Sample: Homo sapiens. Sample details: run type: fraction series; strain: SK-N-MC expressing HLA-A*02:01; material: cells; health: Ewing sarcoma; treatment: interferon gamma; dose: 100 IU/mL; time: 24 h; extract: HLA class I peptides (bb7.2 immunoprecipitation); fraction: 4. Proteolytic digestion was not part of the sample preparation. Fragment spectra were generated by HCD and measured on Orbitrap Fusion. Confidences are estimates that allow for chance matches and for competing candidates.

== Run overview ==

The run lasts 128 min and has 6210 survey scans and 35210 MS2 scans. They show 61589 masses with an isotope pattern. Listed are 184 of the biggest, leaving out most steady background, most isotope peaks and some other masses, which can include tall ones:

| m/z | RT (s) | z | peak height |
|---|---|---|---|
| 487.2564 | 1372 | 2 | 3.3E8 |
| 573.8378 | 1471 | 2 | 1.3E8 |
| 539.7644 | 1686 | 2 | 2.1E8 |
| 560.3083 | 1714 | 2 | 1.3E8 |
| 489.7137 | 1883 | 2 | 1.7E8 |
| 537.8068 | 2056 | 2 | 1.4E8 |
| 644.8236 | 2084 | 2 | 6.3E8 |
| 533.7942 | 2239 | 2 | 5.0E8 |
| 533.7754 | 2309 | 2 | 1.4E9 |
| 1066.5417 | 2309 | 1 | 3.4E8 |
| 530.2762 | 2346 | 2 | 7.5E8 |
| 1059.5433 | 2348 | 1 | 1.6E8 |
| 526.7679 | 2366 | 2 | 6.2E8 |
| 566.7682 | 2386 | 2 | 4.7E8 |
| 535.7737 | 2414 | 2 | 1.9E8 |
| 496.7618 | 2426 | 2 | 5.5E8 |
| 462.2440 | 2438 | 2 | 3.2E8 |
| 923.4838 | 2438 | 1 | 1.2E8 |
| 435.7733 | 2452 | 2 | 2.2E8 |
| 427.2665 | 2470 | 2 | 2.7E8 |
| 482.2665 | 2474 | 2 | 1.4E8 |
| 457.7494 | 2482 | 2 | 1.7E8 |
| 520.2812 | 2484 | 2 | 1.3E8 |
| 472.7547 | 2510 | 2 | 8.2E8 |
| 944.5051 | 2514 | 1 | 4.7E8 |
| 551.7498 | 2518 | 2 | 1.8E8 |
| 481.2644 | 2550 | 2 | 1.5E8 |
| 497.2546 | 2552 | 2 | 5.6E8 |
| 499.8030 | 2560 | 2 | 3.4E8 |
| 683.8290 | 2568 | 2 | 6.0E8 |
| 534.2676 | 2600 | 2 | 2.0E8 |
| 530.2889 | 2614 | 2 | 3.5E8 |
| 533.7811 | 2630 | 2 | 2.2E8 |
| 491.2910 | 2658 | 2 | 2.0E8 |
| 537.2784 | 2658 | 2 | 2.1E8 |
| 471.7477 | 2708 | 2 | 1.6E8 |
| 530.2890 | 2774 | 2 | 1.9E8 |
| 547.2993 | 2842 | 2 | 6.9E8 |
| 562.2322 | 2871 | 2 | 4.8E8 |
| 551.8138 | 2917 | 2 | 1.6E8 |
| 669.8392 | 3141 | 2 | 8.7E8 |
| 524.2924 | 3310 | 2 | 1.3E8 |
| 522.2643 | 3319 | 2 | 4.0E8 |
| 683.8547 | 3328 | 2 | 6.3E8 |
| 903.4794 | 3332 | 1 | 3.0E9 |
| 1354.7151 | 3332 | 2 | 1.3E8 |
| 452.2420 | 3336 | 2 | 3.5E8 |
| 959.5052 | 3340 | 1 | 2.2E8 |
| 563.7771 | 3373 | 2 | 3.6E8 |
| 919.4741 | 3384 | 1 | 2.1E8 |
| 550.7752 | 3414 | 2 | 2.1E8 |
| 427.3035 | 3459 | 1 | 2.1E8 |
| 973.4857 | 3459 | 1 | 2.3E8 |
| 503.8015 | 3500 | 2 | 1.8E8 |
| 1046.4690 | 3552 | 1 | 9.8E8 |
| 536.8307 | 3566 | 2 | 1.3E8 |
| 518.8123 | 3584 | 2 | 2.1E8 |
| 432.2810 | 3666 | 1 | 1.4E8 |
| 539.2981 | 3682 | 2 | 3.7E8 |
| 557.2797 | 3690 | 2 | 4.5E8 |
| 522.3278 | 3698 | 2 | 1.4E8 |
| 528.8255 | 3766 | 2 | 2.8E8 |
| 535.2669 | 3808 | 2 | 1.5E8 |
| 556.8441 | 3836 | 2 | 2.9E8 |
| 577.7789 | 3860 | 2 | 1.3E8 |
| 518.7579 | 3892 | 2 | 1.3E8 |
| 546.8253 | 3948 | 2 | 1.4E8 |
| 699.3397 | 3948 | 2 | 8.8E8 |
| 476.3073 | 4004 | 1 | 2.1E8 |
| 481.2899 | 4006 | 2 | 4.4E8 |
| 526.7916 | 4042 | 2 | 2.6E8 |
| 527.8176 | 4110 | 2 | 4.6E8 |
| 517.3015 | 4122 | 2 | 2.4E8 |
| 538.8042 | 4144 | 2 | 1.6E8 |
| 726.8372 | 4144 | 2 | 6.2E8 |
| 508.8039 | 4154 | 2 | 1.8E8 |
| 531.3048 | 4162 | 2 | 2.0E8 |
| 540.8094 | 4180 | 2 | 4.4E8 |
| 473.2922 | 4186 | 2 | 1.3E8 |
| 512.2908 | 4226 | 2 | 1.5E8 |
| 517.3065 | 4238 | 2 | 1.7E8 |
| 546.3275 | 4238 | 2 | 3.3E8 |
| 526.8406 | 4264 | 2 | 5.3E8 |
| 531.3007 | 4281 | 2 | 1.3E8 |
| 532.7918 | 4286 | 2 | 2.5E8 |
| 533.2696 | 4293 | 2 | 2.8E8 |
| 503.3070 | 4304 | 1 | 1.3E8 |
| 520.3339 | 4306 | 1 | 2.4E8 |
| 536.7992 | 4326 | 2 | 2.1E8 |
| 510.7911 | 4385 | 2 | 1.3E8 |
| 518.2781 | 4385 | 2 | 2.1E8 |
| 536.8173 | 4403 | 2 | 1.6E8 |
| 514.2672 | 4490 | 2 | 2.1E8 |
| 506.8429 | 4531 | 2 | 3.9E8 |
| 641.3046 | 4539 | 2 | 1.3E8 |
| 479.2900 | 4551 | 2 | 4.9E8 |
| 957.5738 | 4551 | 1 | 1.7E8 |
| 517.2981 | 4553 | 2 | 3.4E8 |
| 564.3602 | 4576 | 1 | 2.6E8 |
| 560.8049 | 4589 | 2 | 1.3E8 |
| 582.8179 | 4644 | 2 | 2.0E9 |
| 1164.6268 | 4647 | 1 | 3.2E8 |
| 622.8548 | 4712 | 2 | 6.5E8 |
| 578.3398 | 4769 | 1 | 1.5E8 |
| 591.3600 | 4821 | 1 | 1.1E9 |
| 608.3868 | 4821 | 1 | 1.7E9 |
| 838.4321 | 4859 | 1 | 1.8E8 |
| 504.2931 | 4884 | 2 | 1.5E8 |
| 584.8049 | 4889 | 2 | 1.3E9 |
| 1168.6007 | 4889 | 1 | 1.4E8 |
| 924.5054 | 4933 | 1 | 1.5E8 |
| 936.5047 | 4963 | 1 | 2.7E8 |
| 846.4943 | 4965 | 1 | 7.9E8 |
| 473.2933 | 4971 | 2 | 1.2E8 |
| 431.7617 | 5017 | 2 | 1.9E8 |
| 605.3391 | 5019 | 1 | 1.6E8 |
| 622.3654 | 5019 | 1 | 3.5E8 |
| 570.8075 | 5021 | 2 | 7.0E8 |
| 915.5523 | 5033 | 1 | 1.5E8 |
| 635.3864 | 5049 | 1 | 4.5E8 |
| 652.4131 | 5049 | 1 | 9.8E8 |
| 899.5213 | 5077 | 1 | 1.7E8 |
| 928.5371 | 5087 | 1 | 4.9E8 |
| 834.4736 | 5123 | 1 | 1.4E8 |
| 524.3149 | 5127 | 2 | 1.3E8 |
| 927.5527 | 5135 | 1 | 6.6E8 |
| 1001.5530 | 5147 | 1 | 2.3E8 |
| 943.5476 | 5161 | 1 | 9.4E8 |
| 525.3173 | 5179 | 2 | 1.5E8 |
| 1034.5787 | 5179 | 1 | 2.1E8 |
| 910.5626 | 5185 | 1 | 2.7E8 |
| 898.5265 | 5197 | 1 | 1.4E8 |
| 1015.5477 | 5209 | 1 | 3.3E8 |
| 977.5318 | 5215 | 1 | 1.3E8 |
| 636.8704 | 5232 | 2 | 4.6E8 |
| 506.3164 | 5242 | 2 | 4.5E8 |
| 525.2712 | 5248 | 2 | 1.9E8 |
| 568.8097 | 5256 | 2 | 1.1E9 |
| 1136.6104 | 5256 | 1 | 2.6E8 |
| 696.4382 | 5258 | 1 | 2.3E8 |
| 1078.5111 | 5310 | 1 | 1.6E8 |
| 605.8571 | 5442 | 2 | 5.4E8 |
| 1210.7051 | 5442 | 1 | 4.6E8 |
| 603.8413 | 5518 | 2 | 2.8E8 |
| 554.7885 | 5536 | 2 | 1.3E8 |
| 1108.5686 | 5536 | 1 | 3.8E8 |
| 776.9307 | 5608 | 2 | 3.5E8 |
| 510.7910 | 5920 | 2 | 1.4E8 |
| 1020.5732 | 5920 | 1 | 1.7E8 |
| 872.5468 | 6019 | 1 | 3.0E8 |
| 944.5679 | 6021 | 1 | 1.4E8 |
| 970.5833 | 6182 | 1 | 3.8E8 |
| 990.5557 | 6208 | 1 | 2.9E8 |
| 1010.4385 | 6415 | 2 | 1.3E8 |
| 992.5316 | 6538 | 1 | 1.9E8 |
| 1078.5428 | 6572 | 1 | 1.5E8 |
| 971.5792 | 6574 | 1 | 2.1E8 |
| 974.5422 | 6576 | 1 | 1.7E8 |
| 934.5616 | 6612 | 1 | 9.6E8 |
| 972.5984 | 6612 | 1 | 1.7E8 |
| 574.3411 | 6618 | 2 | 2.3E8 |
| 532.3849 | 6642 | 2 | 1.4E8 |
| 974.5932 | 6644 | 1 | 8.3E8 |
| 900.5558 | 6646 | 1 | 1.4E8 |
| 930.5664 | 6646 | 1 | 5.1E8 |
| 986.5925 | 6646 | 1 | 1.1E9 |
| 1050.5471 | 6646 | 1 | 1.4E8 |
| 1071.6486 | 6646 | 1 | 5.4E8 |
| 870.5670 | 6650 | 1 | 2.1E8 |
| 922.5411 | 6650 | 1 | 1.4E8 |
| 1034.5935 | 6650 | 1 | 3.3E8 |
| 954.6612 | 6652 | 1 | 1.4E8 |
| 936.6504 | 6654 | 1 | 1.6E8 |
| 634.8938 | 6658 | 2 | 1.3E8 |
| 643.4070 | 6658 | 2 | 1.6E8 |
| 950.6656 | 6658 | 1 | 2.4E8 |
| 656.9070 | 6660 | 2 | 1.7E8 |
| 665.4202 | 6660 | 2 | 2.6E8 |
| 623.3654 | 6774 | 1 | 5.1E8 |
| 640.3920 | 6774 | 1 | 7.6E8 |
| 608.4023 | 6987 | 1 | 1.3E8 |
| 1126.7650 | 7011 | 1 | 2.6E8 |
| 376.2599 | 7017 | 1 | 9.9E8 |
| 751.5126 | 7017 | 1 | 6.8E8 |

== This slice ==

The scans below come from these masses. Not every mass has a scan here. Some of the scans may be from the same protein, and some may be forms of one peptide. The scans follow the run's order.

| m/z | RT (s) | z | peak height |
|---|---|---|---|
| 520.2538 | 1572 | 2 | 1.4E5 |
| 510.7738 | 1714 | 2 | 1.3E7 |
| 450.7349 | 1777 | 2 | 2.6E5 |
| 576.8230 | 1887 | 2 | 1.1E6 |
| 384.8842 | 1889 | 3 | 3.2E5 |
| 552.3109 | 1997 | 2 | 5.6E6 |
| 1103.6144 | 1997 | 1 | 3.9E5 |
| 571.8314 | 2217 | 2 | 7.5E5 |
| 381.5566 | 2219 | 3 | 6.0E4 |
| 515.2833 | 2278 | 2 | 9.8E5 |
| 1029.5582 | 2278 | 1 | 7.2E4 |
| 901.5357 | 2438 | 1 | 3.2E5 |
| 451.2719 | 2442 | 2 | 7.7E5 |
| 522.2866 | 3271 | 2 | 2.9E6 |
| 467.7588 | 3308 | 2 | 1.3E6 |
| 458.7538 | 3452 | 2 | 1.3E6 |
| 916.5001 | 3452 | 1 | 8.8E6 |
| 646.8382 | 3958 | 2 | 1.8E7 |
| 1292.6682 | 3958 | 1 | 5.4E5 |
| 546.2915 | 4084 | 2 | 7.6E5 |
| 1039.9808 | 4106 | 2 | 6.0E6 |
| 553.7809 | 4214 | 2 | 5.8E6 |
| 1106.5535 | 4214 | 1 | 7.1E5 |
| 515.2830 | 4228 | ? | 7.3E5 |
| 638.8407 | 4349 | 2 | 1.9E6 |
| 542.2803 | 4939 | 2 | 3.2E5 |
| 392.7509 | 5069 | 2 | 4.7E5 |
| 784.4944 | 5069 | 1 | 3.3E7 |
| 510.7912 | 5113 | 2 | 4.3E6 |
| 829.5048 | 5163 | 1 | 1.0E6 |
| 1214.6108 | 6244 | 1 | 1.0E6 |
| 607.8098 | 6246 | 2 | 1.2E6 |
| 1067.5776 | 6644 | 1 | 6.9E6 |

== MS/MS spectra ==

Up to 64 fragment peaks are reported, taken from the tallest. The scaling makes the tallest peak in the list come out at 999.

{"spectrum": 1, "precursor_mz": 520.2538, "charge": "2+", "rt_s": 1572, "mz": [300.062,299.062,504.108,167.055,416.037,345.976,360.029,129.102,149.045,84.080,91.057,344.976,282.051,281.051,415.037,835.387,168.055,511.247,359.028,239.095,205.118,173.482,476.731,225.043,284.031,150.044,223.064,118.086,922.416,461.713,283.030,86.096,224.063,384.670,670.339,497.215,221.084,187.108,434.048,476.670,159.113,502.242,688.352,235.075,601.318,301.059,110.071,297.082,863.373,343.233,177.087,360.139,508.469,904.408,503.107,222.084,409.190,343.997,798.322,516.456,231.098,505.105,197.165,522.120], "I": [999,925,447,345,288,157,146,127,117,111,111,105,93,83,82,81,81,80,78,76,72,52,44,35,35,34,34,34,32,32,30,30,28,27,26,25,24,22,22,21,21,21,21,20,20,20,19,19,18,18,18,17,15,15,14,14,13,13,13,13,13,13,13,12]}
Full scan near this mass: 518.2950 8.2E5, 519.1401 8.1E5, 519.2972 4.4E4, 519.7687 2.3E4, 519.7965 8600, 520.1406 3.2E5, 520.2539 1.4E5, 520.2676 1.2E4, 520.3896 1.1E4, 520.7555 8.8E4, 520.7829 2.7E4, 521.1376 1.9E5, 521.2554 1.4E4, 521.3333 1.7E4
Suggested sequence: KITEESM(+15.99)SV
Match confidence: 0.90
Annotated peaks:
118.086: y1
205.118: y2
798.322: y7
343.233: b3
601.318: b5
688.352: b6
835.387: b7
922.416: b8
461.713: b8(2+)
187.108: y2-H2O
670.339: b6-H2O
409.190: b7-H2O(2+)
904.408: b8-H2O
511.247: precursor-H2O(2+)
84.080: immonium K-NH3
86.096: immonium L/I

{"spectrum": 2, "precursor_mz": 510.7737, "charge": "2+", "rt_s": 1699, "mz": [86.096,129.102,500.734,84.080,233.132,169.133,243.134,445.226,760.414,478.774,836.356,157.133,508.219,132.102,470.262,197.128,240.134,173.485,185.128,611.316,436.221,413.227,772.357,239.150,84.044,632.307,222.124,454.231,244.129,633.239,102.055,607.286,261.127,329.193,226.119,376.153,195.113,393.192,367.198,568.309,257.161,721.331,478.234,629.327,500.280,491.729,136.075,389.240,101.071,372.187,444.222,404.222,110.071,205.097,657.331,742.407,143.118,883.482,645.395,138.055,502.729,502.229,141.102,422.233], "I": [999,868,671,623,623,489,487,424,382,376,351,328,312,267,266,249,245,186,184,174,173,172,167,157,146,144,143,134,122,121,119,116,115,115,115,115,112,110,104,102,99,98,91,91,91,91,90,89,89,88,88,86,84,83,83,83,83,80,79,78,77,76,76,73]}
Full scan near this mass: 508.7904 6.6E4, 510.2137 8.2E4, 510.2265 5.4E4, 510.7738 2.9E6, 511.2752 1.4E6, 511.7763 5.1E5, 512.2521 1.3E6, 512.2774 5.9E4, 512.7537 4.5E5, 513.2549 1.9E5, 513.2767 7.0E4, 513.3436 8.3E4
Suggested sequence: M(+15.99)LDKQKEL
Match confidence: 0.99
Annotated peaks:
132.102: y1
389.240: y3
645.395: y5
261.127: b2
376.153: b3
632.307: b5
445.226: b7(2+)
243.134: y2-H2O
742.407: y6-H2O
197.128: b2-CH4SO
568.309: b5-CH4SO
436.221: b7-H2O(2+)
233.132: a2
478.774: precursor-CH4SO(2+)
372.187: int(DKQ)
500.280: int(DKQK)
84.044: immonium E-H2O
84.080: immonium K-NH3
86.096: immonium L/I
101.071: immonium Q
102.055: immonium E
Further peaks fit a co-eluting peptide: ALDNVDARM(+15.99), charge 2, m/z 510.74; its peaks: b2 185.128, y3 393.192, y4 508.219, y5 607.286, y6 721.331, y7 836.356

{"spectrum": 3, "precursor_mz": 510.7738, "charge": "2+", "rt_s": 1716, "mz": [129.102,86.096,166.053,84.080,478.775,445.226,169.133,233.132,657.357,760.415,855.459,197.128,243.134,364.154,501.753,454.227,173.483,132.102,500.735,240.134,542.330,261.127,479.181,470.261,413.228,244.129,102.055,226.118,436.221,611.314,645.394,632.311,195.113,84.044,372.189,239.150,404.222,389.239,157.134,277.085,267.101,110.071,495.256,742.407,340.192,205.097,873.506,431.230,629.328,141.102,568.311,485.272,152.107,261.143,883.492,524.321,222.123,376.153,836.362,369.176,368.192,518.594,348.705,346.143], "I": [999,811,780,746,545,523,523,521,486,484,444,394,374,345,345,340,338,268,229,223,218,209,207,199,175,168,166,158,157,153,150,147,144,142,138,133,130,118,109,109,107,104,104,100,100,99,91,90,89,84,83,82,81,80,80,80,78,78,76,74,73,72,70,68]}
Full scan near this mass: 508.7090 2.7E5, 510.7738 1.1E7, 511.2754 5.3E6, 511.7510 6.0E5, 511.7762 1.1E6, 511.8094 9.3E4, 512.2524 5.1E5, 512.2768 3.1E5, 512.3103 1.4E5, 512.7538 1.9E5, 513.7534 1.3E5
Same precursor as scan 2 and at about the same time. Shared peaks include scan 2's b2, b3, b5, b7(2+), y1, y3 and y5.
Suggested sequence: M(+15.99)LDKQKEL
Match confidence: 0.99
Annotated peaks:
132.102: y1
261.143: y2
389.239: y3
645.394: y5
873.506: y7
261.127: b2
376.153: b3
632.311: b5
445.226: b7(2+)
243.134: y2-H2O
742.407: y6-H2O
197.128: b2-CH4SO
568.311: b5-CH4SO
372.189: b6-NH3(2+)
436.221: b7-H2O(2+)
233.132: a2
478.775: precursor-CH4SO(2+)
485.272: int(LDKQ)
84.044: immonium E-H2O
84.080: immonium K-NH3
86.096: immonium L/I
102.055: immonium E
Further peaks fit a co-eluting peptide: KLNSVDPTM(+15.99), charge 2, m/z 510.76; its peaks: y1 166.053, y2 267.101, y3 364.154, y4 479.181, b5 542.330, b6 657.357, b8 855.459

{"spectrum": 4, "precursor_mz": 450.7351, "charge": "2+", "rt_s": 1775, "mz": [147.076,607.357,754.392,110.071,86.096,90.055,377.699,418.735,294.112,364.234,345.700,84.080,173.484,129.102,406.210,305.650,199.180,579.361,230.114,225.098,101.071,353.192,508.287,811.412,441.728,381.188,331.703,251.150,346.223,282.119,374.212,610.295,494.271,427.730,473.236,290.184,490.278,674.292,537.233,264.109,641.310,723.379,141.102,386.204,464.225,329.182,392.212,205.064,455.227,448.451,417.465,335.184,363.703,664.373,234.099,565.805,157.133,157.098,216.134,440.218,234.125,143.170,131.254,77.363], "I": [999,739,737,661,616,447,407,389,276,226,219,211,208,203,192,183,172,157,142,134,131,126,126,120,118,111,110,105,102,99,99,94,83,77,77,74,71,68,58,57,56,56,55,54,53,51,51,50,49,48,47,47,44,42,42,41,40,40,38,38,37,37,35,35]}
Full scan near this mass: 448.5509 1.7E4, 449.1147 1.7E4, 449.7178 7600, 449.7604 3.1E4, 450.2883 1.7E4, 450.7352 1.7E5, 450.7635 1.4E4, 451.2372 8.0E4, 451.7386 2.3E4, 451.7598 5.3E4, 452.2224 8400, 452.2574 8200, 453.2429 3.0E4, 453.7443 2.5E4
Suggested sequence: LLHSGVM(+15.99)GA
Match confidence: 0.99
Annotated peaks:
90.055: y1
147.076: y2
294.112: y3
537.233: y6
674.292: y7
364.234: b3
508.287: b5
607.357: b6
754.392: b7
377.699: b7(2+)
811.412: b8
406.210: b8(2+)
230.114: y3-CH4SO
329.182: y4-CH4SO
386.204: y5-CH4SO
473.236: y6-CH4SO
610.295: y7-CH4SO
723.379: y8-CH4SO
346.223: b3-H2O
490.278: b5-H2O
199.180: a2
579.361: a6
418.735: precursor-CH4SO(2+)
441.728: precursor-H2O(2+)
129.102: int(GV-CO)
157.098: int(GV)
205.064: int(M(+15.99)G)
225.098: int(HS)
251.150: int(LH)
264.109: int(HSG-H2O)
282.119: int(HSG)
381.188: int(HSGV)
86.096: immonium L/I
110.071: immonium H

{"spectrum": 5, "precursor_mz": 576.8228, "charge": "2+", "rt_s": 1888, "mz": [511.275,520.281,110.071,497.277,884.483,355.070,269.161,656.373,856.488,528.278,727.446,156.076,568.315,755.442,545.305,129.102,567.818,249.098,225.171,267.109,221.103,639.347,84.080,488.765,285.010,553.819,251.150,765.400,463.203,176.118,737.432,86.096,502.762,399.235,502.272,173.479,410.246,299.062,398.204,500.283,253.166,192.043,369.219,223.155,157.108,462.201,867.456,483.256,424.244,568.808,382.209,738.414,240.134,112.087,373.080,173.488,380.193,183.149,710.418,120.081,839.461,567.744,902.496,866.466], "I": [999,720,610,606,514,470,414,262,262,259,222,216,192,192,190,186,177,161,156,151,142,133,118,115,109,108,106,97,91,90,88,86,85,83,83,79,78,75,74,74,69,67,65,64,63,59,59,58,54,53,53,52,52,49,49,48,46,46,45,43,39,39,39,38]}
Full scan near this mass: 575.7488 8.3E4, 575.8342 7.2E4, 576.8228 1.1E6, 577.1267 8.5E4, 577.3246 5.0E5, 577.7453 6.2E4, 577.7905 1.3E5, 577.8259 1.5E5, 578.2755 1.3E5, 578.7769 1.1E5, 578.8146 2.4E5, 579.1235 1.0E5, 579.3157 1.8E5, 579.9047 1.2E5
Suggested sequence: RLEEKVEHL
Match confidence: 0.99
Annotated peaks:
269.161: y2
398.204: y3
497.277: y4
399.235: b3
528.278: b4
656.373: b5
755.442: b6
884.483: b7
511.275: b8(2+)
251.150: y2-H2O
380.193: y3-H2O
240.134: y4-H2O(2+)
253.166: b2-NH3
382.209: b3-NH3
639.347: b5-NH3
737.432: b6-H2O
738.414: b6-NH3
369.219: b6-H2O(2+)
866.466: b7-H2O
867.456: b7-NH3
502.272: b8-H2O(2+)
502.762: b8-NH3(2+)
500.283: a4
727.446: a6
856.488: a7
567.818: precursor-H2O(2+)
249.098: int(EH-H2O)
267.109: int(EH)
84.080: immonium K-NH3
86.096: immonium L/I
110.071: immonium H
112.087: immonium R-NH3
568.315: precursor-H2O(2+)+i

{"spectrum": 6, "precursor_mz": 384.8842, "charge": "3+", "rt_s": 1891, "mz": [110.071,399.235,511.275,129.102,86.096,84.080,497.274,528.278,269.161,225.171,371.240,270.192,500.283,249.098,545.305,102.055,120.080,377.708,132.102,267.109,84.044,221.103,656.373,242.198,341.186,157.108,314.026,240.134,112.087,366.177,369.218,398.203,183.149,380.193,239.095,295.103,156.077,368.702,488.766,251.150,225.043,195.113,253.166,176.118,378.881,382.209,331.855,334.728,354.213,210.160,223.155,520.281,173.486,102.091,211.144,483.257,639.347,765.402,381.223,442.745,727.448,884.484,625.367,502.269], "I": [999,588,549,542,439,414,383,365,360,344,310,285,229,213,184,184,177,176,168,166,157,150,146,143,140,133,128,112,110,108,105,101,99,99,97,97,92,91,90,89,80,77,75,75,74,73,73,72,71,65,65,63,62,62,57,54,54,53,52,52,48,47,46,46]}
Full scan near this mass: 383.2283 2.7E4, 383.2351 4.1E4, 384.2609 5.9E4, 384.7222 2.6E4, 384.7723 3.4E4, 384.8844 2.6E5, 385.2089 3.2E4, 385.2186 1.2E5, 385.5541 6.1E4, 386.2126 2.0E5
The same neutral mass as scan 5, in a different charge state and at about the same time. Shared peaks include that scan's b3, b4, b5, b7, b8(2+), y2, y3 and y4.
Suggested sequence: RLEEKVEHL
Match confidence: 0.99
Annotated peaks:
132.102: y1
269.161: y2
398.203: y3
497.274: y4
625.367: y5
377.708: y6(2+)
270.192: b2
399.235: b3
528.278: b4
656.373: b5
884.484: b7
442.745: b7(2+)
511.275: b8(2+)
251.150: y2-H2O
380.193: y3-H2O
240.134: y4-H2O(2+)
368.702: y6-H2O(2+)
253.166: b2-NH3
381.223: b3-H2O
382.209: b3-NH3
639.347: b5-NH3
369.218: b6-H2O(2+)
502.269: b8-H2O(2+)
242.198: a2
371.240: a3
500.283: a4
378.881: precursor-H2O(3+)
249.098: int(EH-H2O)
267.109: int(EH)
366.177: int(VEH)
84.044: immonium E-H2O
84.080: immonium K-NH3
86.096: immonium L/I
102.055: immonium E
110.071: immonium H
112.087: immonium R-NH3

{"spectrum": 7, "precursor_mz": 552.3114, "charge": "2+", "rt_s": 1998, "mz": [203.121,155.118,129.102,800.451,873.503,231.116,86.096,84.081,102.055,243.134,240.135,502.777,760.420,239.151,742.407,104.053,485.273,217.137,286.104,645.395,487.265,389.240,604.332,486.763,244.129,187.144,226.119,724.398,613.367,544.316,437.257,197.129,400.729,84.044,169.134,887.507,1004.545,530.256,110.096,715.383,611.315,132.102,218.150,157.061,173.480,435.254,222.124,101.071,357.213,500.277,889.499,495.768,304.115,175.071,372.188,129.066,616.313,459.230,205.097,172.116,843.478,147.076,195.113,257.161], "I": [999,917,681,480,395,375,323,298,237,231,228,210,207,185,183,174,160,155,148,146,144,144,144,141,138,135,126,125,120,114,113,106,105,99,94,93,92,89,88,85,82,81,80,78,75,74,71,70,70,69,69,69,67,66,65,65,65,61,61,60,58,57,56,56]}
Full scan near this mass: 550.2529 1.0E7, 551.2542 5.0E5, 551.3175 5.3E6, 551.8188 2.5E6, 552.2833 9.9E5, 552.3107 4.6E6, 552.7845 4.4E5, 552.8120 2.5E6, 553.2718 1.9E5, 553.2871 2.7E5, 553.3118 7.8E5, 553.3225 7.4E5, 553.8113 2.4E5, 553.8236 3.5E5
Against scan 3, this peptide measures about 83.08 Da heavier. Recurring here: that scan's y1, y3, y5 and y7. Moved by the same mass, divided by the ion's charge: scan 3's b3 to 459.230 (b4 here), b5 to 715.383 (b6 here), b7(2+) to 486.763 (b8(2+) here).
Suggested sequence: VMLDKQKEL
Match confidence: 0.99
Annotated peaks:
132.102: y1
389.240: y3
645.395: y5
760.420: y6
873.503: y7
437.257: y7(2+)
1004.545: y8
502.777: y8(2+)
231.116: b2
459.230: b4
715.383: b6
843.478: b7
486.763: b8(2+)
243.134: y2-H2O
500.277: y4-NH3
742.407: y6-H2O
203.121: a2
357.213: int(LDK)
372.188: int(DKQ)
485.273: int(LDKQ)
84.044: immonium E-H2O
84.081: immonium K-NH3
86.096: immonium L/I
101.071: immonium Q
102.055: immonium E
104.053: immonium M
487.265: b8(2+)+i

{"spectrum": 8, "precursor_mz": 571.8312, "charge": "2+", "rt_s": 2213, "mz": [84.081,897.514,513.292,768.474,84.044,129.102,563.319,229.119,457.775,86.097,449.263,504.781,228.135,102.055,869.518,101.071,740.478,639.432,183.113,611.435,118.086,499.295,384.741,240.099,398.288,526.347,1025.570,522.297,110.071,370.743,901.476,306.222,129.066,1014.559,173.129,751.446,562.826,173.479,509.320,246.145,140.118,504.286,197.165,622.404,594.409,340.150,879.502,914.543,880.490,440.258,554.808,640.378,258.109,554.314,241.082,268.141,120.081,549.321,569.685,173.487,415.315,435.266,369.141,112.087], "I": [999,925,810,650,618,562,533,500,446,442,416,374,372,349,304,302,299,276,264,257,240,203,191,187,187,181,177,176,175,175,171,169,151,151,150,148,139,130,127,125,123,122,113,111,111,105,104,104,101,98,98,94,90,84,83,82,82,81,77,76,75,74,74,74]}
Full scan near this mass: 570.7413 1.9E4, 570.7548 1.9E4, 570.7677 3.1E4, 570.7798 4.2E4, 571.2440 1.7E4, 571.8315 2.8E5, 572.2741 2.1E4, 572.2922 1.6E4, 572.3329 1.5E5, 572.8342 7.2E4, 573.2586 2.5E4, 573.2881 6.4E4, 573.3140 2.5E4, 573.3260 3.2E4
Suggested sequence: KLRQLEEQV
Match confidence: 0.99
Annotated peaks:
118.086: y1
246.145: y2
901.476: y7
1014.559: y8
398.288: b3
526.347: b4
639.432: b5
768.474: b6
384.741: b6(2+)
897.514: b7
449.263: b7(2+)
1025.570: b8
513.292: b8(2+)
228.135: y2-H2O
229.119: y2-NH3
509.320: b4-NH3
622.404: b5-NH3
751.446: b6-NH3
879.502: b7-H2O
880.490: b7-NH3
440.258: b7-H2O(2+)
504.286: b8-H2O(2+)
504.781: b8-NH3(2+)
611.435: a5
740.478: a6
869.518: a7
562.826: precursor-H2O(2+)
563.319: precursor-NH3(2+)
240.099: int(EQ-H2O)
258.109: int(EQ)
84.044: immonium E-H2O
84.081: immonium K-NH3
86.097: immonium L/I
101.071: immonium Q
102.055: immonium E
112.087: immonium R-NH3

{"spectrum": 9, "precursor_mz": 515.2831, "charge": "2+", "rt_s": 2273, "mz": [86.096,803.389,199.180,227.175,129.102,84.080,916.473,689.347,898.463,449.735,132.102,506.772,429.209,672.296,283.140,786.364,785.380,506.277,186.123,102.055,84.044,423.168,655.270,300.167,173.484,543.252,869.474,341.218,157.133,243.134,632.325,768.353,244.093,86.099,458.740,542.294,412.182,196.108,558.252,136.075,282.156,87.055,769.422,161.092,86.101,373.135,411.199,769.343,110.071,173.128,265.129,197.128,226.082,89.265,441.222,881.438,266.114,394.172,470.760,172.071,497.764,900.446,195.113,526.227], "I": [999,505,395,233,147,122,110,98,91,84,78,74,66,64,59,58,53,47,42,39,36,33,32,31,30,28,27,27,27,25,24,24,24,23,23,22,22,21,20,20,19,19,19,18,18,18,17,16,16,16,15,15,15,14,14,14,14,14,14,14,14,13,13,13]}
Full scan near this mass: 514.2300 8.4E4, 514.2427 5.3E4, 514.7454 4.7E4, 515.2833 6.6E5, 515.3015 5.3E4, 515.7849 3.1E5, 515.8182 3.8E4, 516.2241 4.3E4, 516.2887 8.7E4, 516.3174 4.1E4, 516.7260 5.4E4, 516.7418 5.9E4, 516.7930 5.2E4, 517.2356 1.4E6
Suggested sequence: ILNGKENEI
Match confidence: 0.98
Annotated peaks:
132.102: y1
632.325: y5
689.347: y6
803.389: y7
916.473: y8
458.740: y8(2+)
227.175: b2
341.218: b3
769.422: b7
898.463: b8
449.735: b8(2+)
243.134: y2-H2O
785.380: y7-H2O
786.364: y7-NH3
881.438: b8-NH3
441.222: b8-NH3(2+)
199.180: a2
506.277: precursor-H2O(2+)
506.772: precursor-NH3(2+)
172.071: int(NG)
186.123: int(GK)
226.082: int(EN-H2O)
244.093: int(EN)
300.167: int(NGK)
373.135: int(ENE)
429.209: int(NGKE)
84.044: immonium E-H2O
84.080: immonium K-NH3
86.096: immonium L/I
87.055: immonium N
102.055: immonium E

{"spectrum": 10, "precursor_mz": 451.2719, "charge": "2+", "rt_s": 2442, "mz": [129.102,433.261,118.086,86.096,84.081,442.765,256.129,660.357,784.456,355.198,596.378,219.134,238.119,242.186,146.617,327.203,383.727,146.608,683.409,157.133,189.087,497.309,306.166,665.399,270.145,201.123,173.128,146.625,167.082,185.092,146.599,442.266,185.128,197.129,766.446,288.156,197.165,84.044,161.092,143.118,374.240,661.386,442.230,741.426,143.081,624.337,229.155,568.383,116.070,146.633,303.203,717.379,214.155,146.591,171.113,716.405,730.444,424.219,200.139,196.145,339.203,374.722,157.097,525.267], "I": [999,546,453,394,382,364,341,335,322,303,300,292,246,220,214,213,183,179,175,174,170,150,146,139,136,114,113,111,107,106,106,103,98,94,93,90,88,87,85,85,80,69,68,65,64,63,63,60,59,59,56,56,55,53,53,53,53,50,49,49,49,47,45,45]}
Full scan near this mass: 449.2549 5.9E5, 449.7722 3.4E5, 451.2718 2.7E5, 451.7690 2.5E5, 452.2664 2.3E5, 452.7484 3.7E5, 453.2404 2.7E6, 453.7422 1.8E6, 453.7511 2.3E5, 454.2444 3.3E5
Suggested sequence: KIPSAVSTV
Match confidence: 0.99
Annotated peaks:
118.086: y1
219.134: y2
306.166: y3
660.357: y7
242.186: b2
497.309: b5
596.378: b6
683.409: b7
784.456: b8
201.123: y2-H2O
288.156: y3-H2O
665.399: b7-H2O
766.446: b8-H2O
383.727: b8-H2O(2+)
568.383: a6
442.266: precursor-H2O(2+)
238.119: int(PSA-H2O)
256.129: int(PSA)
355.198: int(PSAV)
442.230: int(PSAVS)
84.081: immonium K-NH3
86.096: immonium L/I

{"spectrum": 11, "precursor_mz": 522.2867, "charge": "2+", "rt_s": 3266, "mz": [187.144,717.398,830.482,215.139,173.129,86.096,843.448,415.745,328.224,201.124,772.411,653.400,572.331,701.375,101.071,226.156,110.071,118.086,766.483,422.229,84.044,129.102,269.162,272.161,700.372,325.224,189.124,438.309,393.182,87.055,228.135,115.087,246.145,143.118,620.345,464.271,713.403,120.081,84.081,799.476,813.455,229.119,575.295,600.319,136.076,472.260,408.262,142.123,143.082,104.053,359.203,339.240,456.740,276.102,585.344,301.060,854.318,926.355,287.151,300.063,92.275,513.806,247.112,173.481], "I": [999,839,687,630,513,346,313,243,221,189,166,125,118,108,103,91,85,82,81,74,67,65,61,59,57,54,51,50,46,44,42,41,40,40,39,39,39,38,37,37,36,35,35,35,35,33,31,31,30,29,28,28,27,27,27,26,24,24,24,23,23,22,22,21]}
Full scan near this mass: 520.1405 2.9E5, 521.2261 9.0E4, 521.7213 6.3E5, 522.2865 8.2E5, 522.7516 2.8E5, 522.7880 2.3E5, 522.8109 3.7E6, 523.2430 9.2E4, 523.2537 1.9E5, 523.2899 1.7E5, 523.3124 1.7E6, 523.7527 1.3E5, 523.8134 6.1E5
Suggested sequence: SLAAEFRHL
Match confidence: 0.99
Annotated peaks:
269.162: y2
572.331: y4
701.375: y5
772.411: y6
843.448: y7
422.229: y7(2+)
201.124: b2
272.161: b3
456.740: b8(2+)
173.129: a2
84.044: immonium E-H2O
86.096: immonium L/I
110.071: immonium H
120.081: immonium F
Further peaks fit a co-eluting peptide: TILPKVM(+15.99)QV, charge 2, m/z 522.81; its peaks: y1 118.086, b2 215.139, y2 246.145, b3 328.224, y3 393.182, y5 620.345, y6 717.398, b7 799.476, y7 830.482

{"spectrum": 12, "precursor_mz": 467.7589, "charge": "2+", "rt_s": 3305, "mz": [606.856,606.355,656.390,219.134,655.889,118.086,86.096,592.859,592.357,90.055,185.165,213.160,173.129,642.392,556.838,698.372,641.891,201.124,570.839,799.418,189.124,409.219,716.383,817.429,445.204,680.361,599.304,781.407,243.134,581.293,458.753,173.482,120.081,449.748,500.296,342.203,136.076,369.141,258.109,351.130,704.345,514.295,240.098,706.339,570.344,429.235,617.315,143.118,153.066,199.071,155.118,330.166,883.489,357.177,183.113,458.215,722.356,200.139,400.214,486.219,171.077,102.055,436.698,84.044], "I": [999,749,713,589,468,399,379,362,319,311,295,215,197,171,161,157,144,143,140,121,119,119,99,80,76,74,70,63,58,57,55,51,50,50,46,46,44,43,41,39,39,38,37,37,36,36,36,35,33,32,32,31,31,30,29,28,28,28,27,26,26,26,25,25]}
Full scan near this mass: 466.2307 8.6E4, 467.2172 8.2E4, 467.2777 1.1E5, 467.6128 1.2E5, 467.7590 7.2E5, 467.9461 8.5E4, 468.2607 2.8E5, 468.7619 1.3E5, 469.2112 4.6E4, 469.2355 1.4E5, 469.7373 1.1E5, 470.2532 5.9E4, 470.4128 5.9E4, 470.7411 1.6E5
Suggested sequence: VLESSTVTV
Match confidence: 0.99
Annotated peaks:
118.086: y1
219.134: y2
722.356: y7
213.160: b2
342.203: b3
429.235: b4
617.315: b6
716.383: b7
817.429: b8
201.124: y2-H2O
704.345: y7-H2O
599.304: b6-H2O
698.372: b7-H2O
799.418: b8-H2O
185.165: a2
458.753: precursor-H2O(2+)
330.166: int(LES)
84.044: immonium E-H2O
86.096: immonium L/I
102.055: immonium E

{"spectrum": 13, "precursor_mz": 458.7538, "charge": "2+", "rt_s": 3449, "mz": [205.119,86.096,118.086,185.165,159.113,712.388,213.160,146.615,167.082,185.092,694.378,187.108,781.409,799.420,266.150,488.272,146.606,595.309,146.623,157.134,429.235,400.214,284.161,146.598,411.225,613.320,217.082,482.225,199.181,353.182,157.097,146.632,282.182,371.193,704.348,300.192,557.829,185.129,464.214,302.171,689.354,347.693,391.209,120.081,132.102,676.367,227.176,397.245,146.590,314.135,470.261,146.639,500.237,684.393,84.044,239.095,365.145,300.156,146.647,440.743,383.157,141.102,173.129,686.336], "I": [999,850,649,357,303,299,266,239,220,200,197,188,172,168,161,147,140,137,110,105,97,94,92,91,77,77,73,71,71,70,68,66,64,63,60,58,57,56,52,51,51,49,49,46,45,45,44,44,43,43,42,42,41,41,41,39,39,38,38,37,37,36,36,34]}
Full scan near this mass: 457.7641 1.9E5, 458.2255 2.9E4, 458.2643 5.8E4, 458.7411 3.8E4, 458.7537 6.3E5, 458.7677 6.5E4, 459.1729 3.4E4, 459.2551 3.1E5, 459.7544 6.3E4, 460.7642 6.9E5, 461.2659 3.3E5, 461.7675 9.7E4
Suggested sequence: IVSEPSVSV
Match confidence: 0.99
Annotated peaks:
118.086: y1
205.119: y2
488.272: y5
704.348: y7
213.160: b2
300.192: b3
429.235: b4
613.320: b6
712.388: b7
799.420: b8
187.108: y2-H2O
470.261: y5-H2O
686.336: y7-H2O
282.182: b3-H2O
411.225: b4-H2O
595.309: b6-H2O
694.378: b7-H2O
781.409: b8-H2O
185.165: a2
684.393: a7
157.097: int(PS-CO)
167.082: int(PS-H2O)
185.092: int(PS)
217.082: int(SE)
266.150: int(PSV-H2O)
284.161: int(PSV)
314.135: int(SEP)
371.193: int(PSVS)
84.044: immonium E-H2O
86.096: immonium L/I

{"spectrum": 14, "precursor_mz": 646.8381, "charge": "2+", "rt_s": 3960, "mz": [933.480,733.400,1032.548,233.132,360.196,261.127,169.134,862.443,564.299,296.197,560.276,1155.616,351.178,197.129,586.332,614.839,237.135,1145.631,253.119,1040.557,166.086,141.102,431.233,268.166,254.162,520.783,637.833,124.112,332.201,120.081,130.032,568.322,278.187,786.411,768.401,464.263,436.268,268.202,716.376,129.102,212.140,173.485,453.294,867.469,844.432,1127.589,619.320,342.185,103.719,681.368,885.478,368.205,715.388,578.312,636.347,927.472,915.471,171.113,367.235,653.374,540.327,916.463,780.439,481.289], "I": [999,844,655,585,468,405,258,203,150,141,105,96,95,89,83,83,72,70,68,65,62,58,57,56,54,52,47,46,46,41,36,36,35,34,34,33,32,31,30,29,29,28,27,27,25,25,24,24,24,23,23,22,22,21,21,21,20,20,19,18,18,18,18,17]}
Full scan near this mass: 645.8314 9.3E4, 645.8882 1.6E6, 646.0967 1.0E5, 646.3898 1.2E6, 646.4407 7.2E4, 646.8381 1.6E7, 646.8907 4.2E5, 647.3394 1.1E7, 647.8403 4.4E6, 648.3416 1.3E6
Suggested sequence: M(+15.99)LVAEPRNLSF
Match confidence: 0.99
Annotated peaks:
166.086: y1
253.119: y2
636.347: y5
733.400: y6
862.443: y7
933.480: y8
1032.548: y9
1145.631: y10
261.127: b2
360.196: b3
431.233: b4
560.276: b5
927.472: b8
1040.557: b9
520.783: b9(2+)
1127.589: b10
564.299: b10(2+)
619.320: y5-NH3
715.388: y6-H2O
716.376: y6-NH3
844.432: y7-H2O
915.471: y8-H2O
197.129: b2-CH4SO
296.197: b3-CH4SO
342.185: b3-H2O
367.235: b4-CH4SO
233.132: a2
332.201: a3
614.839: precursor-CH4SO(2+)
637.833: precursor-H2O(2+)
171.113: int(VA)
254.162: int(PR)
368.205: int(PRN)
481.289: int(PRNL)
568.322: int(PRNLS)
120.081: immonium F

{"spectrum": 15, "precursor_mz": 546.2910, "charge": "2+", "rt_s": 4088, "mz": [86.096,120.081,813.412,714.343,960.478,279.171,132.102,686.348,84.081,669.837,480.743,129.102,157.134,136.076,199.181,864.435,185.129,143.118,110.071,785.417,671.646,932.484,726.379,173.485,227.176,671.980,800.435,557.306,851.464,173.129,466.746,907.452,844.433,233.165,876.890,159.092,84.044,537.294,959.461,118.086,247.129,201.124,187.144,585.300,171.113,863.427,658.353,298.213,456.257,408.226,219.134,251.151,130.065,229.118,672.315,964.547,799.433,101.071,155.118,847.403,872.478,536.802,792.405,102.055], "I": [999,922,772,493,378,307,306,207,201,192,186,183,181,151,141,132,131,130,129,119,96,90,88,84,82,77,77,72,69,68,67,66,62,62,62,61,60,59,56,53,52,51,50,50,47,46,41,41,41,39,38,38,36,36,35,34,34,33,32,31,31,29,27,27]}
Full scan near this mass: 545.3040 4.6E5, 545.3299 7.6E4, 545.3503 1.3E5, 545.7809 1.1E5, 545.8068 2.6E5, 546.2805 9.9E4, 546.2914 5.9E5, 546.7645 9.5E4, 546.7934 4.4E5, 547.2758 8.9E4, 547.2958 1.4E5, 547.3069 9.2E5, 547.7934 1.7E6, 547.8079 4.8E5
Suggested sequence: ALDREEVFL
Match confidence: 0.99
Annotated peaks:
132.102: y1
279.171: y2
907.452: y7
185.129: b2
456.257: b4
585.300: b5
714.343: b6
813.412: b7
960.478: b8
480.743: b8(2+)
157.134: a2
686.348: a6
785.417: a7
932.484: a8
201.124: int(LD-CO)
229.118: int(LD)
84.044: immonium E-H2O
86.096: immonium L/I
102.055: immonium E
120.081: immonium F
Further peaks fit a co-eluting peptide: RLSAETWDL, charge 2, m/z 545.78; its peaks: y2 247.129, b5 557.306, b6 658.353, b7 844.433, b8 959.461

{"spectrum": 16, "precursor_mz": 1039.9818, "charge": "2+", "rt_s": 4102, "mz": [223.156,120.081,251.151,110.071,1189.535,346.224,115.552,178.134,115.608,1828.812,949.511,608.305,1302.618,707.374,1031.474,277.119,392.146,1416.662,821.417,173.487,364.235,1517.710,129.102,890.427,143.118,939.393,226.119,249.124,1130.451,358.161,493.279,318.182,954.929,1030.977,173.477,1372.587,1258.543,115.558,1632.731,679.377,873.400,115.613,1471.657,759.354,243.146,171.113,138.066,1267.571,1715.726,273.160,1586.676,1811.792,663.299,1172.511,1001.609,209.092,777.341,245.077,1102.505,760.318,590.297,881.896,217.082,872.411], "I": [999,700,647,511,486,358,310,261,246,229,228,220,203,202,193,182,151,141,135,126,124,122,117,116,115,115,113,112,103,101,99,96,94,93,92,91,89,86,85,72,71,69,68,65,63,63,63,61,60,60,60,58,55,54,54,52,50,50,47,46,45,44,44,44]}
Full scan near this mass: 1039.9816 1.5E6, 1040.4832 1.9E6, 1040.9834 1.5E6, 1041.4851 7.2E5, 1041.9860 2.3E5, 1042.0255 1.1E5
Suggested sequence: unknown

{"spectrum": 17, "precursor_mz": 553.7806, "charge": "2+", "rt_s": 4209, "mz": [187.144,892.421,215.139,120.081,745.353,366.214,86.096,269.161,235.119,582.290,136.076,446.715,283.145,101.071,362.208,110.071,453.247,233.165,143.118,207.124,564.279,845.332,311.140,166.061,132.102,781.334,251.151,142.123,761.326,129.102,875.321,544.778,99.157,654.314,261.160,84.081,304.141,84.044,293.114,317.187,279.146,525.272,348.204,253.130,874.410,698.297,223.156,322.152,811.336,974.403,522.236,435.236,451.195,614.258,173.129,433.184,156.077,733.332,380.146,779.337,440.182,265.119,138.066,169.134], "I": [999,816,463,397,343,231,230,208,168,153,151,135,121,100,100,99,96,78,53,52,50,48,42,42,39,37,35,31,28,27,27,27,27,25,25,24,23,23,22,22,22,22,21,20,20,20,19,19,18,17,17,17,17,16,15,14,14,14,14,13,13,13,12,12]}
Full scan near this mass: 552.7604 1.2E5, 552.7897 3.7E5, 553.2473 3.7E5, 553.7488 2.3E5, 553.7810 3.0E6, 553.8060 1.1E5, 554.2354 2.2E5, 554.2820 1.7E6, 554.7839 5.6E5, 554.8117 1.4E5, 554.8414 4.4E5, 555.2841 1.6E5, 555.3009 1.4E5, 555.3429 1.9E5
Suggested sequence: TLFYESPHL
Match confidence: 0.99
Annotated peaks:
132.102: y1
269.161: y2
366.214: y3
453.247: y4
582.290: y5
745.353: y6
892.421: y7
446.715: y7(2+)
215.139: b2
362.208: b3
525.272: b4
654.314: b5
251.151: y2-H2O
348.204: y3-H2O
435.236: y4-H2O
564.279: y5-H2O
874.410: y7-H2O
187.144: a2
544.778: precursor-H2O(2+)
207.124: int(PH-CO)
233.165: int(LF-CO)
235.119: int(PH)
261.160: int(LF)
265.119: int(YE-CO)
283.145: int(FY-CO)
293.114: int(YE)
304.141: int(SPH-H2O)
311.140: int(FY)
322.152: int(SPH)
380.146: int(YES)
440.182: int(FYE)
451.195: int(ESPH)
84.044: immonium E-H2O
86.096: immonium L/I
110.071: immonium H
120.081: immonium F
136.076: immonium Y

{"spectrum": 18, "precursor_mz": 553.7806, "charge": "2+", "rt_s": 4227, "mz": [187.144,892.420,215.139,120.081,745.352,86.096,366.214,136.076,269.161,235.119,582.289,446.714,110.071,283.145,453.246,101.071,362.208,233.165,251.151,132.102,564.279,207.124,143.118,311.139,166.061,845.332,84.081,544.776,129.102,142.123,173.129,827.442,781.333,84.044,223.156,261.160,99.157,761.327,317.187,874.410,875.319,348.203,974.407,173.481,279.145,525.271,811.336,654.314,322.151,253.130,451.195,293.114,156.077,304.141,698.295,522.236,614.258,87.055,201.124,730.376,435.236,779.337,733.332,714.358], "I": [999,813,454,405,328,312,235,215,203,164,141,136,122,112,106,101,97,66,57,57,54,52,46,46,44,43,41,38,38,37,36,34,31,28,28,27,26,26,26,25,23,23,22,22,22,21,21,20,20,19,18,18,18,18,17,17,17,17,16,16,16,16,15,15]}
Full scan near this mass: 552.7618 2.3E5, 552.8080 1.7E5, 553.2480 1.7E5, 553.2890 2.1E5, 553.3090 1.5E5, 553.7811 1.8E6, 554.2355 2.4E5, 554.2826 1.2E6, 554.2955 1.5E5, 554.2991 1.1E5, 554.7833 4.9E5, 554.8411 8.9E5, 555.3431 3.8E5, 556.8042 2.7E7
The same precursor as scan 17 and at about the same time. Shared peaks include that scan's y1, y2, y3, y4, y5, y6, y7 and y7(2+).
Suggested sequence: TLFYESPHL
Match confidence: 0.99
Annotated peaks:
132.102: y1
269.161: y2
366.214: y3
453.246: y4
582.289: y5
745.352: y6
892.420: y7
446.714: y7(2+)
215.139: b2
362.208: b3
525.271: b4
654.314: b5
251.151: y2-H2O
348.203: y3-H2O
435.236: y4-H2O
564.279: y5-H2O
874.410: y7-H2O
187.144: a2
544.776: precursor-H2O(2+)
207.124: int(PH-CO)
233.165: int(LF-CO)
235.119: int(PH)
261.160: int(LF)
283.145: int(FY-CO)
293.114: int(YE)
304.141: int(SPH-H2O)
311.139: int(FY)
322.151: int(SPH)
451.195: int(ESPH)
84.044: immonium E-H2O
86.096: immonium L/I
110.071: immonium H
120.081: immonium F
136.076: immonium Y

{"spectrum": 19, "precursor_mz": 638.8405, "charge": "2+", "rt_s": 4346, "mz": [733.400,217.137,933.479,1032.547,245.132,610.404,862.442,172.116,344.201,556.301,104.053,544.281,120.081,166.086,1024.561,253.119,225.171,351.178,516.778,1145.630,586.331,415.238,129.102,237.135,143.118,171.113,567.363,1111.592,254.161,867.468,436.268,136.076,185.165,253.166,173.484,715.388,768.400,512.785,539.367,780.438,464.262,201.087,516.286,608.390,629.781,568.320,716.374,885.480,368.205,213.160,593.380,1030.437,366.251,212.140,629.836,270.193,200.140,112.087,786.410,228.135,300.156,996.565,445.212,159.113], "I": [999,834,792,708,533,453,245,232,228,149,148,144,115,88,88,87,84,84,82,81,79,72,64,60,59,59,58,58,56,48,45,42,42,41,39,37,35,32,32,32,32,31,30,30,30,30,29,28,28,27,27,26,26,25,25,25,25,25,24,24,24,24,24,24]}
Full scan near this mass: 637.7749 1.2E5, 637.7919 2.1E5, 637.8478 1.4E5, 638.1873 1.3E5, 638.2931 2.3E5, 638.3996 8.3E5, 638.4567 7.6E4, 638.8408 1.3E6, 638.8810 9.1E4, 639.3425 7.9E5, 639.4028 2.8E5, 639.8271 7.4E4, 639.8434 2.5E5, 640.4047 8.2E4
Compared with scan 14, the neutral mass is about 16.00 Da lighter. Recurring here: scan 14's y1, y2, y6, y7, y8, y9 and y10. Moved by the same mass: scan 14's b2 to 245.132, b3 to 344.201, b4 to 415.238, b5 to 544.281, b9 to 1024.561.
Suggested sequence: MLVAEPRNLSF
Match confidence: 0.99
Annotated peaks:
166.086: y1
253.119: y2
733.400: y6
862.442: y7
933.479: y8
1032.547: y9
516.778: y9(2+)
1145.630: y10
245.132: b2
344.201: b3
415.238: b4
544.281: b5
1024.561: b9
512.785: b9(2+)
1111.592: b10
556.301: b10(2+)
715.388: y6-H2O
716.374: y6-NH3
217.137: a2
516.286: a5
996.565: a9
629.836: precursor-H2O(2+)
143.118: int(VA-CO)
171.113: int(VA)
185.165: int(LV-CO)
200.140: int(NL-CO)
201.087: int(AE)
213.160: int(LV)
228.135: int(NL)
254.161: int(PR)
300.156: int(VAE)
368.205: int(PRN)
568.320: int(PRNLS)
104.053: immonium M
112.087: immonium R-NH3
120.081: immonium F

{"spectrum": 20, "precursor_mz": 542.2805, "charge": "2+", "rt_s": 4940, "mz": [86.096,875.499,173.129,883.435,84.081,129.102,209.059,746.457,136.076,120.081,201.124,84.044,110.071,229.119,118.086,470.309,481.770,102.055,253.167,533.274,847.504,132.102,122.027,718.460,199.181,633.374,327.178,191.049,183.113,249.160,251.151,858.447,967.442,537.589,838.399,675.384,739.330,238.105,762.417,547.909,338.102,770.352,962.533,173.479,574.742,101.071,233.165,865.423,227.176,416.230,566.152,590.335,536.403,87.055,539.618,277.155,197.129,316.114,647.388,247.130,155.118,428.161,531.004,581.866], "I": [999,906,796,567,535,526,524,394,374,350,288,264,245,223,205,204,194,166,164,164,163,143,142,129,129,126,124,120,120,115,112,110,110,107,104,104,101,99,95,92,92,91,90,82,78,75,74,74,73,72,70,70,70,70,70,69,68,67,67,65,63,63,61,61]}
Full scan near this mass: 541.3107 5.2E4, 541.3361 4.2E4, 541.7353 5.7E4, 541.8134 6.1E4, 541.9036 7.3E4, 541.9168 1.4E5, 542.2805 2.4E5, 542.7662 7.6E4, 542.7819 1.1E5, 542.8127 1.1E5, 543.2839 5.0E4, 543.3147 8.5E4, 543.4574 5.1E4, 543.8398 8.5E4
Suggested sequence: SILRYLESC
Match confidence: 0.99
Annotated peaks:
122.027: y1
209.059: y2
338.102: y3
770.352: y6
883.435: y7
201.124: b2
470.309: b4
633.374: b5
746.457: b6
875.499: b7
962.533: b8
481.770: b8(2+)
191.049: y2-H2O
865.423: y7-H2O
183.113: b2-H2O
173.129: a2
718.460: a6
847.504: a7
533.274: precursor-H2O(2+)
199.181: int(IL-CO)
227.176: int(IL)
249.160: int(YL-CO)
277.155: int(YL)
84.044: immonium E-H2O
86.096: immonium L/I
102.055: immonium E
136.076: immonium Y

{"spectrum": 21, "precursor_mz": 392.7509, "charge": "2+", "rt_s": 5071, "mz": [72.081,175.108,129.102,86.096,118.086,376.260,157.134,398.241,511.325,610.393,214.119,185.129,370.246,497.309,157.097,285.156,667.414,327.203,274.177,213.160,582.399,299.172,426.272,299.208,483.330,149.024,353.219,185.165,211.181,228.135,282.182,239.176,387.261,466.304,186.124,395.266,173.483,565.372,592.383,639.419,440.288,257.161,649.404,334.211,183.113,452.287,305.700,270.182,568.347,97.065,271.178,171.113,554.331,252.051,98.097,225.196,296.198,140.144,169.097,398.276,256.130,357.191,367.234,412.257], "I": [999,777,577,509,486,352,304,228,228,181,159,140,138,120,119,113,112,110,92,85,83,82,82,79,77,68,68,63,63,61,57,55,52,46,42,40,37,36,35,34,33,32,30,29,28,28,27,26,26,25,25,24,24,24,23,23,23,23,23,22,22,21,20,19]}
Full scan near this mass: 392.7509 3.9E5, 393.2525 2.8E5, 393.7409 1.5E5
Suggested sequence: ALGGVLVGV
Match confidence: 0.85
Competing matches: GLQVLVGV (prob. 0.10); IGGVIAVGV (prob. 0.05)
Annotated peaks for the leading candidate:
118.086: y1
175.108: y2
274.177: y3
387.261: y4
185.129: b2
299.172: b4
398.241: b5
511.325: b6
610.393: b7
667.414: b8
157.097: y2-H2O
592.383: b7-H2O
649.404: b8-H2O
157.134: a2
271.178: a4
370.246: a5
483.330: a6
582.399: a7
639.419: a8
171.113: int(LG)
185.165: int(VL-CO)
213.160: int(VL)
214.119: int(GGV)
228.135: int(LGG)
270.182: int(GVL)
327.203: int(LGGV)
72.081: immonium V
86.096: immonium L/I

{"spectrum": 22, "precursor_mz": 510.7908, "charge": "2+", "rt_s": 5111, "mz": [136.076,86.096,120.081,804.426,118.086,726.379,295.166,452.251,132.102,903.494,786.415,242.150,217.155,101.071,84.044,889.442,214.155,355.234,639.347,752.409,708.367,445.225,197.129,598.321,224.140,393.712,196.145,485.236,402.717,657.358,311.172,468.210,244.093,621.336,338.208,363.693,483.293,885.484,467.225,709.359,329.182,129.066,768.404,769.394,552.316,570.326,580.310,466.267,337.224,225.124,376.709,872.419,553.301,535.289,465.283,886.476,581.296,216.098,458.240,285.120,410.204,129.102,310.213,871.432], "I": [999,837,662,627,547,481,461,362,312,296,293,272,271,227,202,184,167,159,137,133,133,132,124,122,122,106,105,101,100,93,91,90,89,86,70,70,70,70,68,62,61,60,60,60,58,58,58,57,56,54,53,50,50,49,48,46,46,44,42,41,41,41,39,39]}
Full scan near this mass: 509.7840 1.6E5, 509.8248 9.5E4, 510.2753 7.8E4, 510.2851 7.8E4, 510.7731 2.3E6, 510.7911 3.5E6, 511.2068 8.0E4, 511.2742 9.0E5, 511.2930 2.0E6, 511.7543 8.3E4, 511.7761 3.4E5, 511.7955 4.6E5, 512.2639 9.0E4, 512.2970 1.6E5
Suggested sequence: QLIQSSFVV
Match confidence: 0.99
Annotated peaks:
118.086: y1
217.155: y2
242.150: b2
355.234: b3
483.293: b4
570.326: b5
657.358: b6
804.426: b7
903.494: b8
224.140: b2-H2O
225.124: b2-NH3
337.224: b3-H2O
338.208: b3-NH3
465.283: b4-H2O
466.267: b4-NH3
552.316: b5-H2O
553.301: b5-NH3
639.347: b6-H2O
786.415: b7-H2O
885.484: b8-H2O
886.476: b8-NH3
101.071: a1
214.155: a2
216.098: int(QS)
311.172: int(IQS-H2O)
329.182: int(IQS)
84.044: immonium Q-NH3
86.096: immonium L/I
120.081: immonium F
Further peaks fit a co-eluting peptide: QLADGLQYI, charge 2, m/z 510.77; its peaks: y1 132.102, y2 295.166, b5 485.236, b6 598.321, b7 726.379, b8 889.442

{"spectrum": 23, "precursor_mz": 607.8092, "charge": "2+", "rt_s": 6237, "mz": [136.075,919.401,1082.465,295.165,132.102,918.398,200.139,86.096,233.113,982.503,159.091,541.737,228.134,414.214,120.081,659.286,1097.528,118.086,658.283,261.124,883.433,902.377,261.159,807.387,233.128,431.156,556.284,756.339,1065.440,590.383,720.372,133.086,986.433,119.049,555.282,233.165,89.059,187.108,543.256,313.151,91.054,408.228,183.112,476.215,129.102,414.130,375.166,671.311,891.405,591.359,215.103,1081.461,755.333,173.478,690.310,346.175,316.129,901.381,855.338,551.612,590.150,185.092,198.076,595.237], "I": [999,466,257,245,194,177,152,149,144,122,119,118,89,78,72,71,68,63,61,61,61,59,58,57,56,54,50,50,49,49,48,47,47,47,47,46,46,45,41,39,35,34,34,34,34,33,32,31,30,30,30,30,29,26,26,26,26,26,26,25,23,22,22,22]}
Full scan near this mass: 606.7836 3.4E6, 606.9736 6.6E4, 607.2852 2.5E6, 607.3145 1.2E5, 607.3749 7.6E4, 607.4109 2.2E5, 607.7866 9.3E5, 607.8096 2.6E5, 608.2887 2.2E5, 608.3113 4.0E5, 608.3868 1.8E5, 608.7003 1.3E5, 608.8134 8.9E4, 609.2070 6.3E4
Suggested sequence: FLFPSQYVDV
Match confidence: 0.99
Annotated peaks:
118.086: y1
233.113: y2
807.387: y7
261.159: b2
408.228: b3
720.372: b6
883.433: b7
982.503: b8
1097.528: b9
215.103: y2-H2O
233.165: a2
313.151: int(PSQ)
476.215: int(PSQY)
690.310: int(PSQYVD)
86.096: immonium L/I
120.081: immonium F
136.075: immonium Y
Further peaks fit a co-eluting peptide: NLWEDPYYL, charge 2, m/z 606.78; its peaks: y1 132.102, b2 228.134, y2 295.165, b3 414.214, b4 543.256, y4 555.282, b5 658.283, b6 755.333, b7 918.398, b8 1081.461

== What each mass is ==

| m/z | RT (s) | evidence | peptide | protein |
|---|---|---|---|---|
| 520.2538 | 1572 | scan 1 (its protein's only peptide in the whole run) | KITEESM(+15.99)SV | KIAA0408 (rests on one peptide) |
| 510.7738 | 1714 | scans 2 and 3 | M(+15.99)LDKQKEL | STAT1 |
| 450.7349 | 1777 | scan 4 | LLHSGVM(+15.99)GA | GHITM |
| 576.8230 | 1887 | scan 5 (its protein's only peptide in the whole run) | RLEEKVEHL | MRPL42 (rests on one peptide) |
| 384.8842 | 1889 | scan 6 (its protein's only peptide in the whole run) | RLEEKVEHL | MRPL42 (rests on one peptide) |
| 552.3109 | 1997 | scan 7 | VMLDKQKEL | STAT1 |
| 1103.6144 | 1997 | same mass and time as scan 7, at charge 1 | VMLDKQKEL | STAT1 |
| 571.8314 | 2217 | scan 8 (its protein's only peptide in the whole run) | KLRQLEEQV | KANK2 (rests on one peptide) |
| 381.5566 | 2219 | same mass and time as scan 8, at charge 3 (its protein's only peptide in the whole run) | KLRQLEEQV | KANK2 (rests on one peptide) |
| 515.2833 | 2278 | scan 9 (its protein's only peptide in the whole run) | ILNGKENEI | SPATA24 (rests on one peptide) |
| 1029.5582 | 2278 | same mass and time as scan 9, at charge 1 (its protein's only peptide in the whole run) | ILNGKENEI | SPATA24 (rests on one peptide) |
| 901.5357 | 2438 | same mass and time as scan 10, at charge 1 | KIPSAVSTV | SLC9A1 |
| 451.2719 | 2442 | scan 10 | KIPSAVSTV | SLC9A1 |
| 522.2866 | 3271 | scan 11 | SLAAEFRHL | STAT1 |
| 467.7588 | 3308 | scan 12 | VLESSTVTV | SON |
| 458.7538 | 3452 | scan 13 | IVSEPSVSV | SON |
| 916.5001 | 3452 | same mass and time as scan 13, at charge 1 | IVSEPSVSV | SON |
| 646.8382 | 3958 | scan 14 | M(+15.99)LVAEPRNLSF | STAT1 |
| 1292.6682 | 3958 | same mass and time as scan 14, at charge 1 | M(+15.99)LVAEPRNLSF | STAT1 |
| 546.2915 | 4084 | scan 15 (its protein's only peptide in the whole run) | ALDREEVFL | PCDHGA6 (rests on one peptide) |
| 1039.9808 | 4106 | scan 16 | unlabelled | - |
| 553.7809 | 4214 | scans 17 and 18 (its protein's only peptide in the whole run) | TLFYESPHL | PPP1R35 (rests on one peptide) |
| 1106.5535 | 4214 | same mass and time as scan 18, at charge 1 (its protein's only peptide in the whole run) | TLFYESPHL | PPP1R35 (rests on one peptide) |
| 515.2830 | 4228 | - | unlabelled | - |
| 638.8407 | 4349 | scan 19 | MLVAEPRNLSF | STAT1 |
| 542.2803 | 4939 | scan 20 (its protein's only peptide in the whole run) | SILRYLESC | PER1 (rests on one peptide) |
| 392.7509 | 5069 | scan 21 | ALGGVLVGV | SLC9A1 |
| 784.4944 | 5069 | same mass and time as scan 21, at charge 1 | ALGGVLVGV | SLC9A1 |
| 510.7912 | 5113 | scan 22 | QLIQSSFVV | STAT1 |
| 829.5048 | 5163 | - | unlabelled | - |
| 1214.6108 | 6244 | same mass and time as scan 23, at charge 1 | FLFPSQYVDV | SEC24D |
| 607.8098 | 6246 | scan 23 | FLFPSQYVDV | SEC24D |
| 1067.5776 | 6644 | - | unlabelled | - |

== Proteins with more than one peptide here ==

- Scans 2, 3, 7, 11, 14, 19 and 22: 5 peptides of Signal transducer and activator of transcription 1-alpha/beta (STAT1, P42224). These scans cover residues 134-142, 311-319, 399-407 and 476-486 of its 750 residues.
- Scans 10 and 21: 2 peptides of Sodium/hydrogen exchanger 1 (SLC9A1, P19634). These scans cover residues 302-310 and 596-604 of its 815 residues.
- Scans 12 and 13: 2 peptides of Protein SON (SON, P18583). These scans cover residues 1367-1375 and 1432-1440 of its 2426 residues.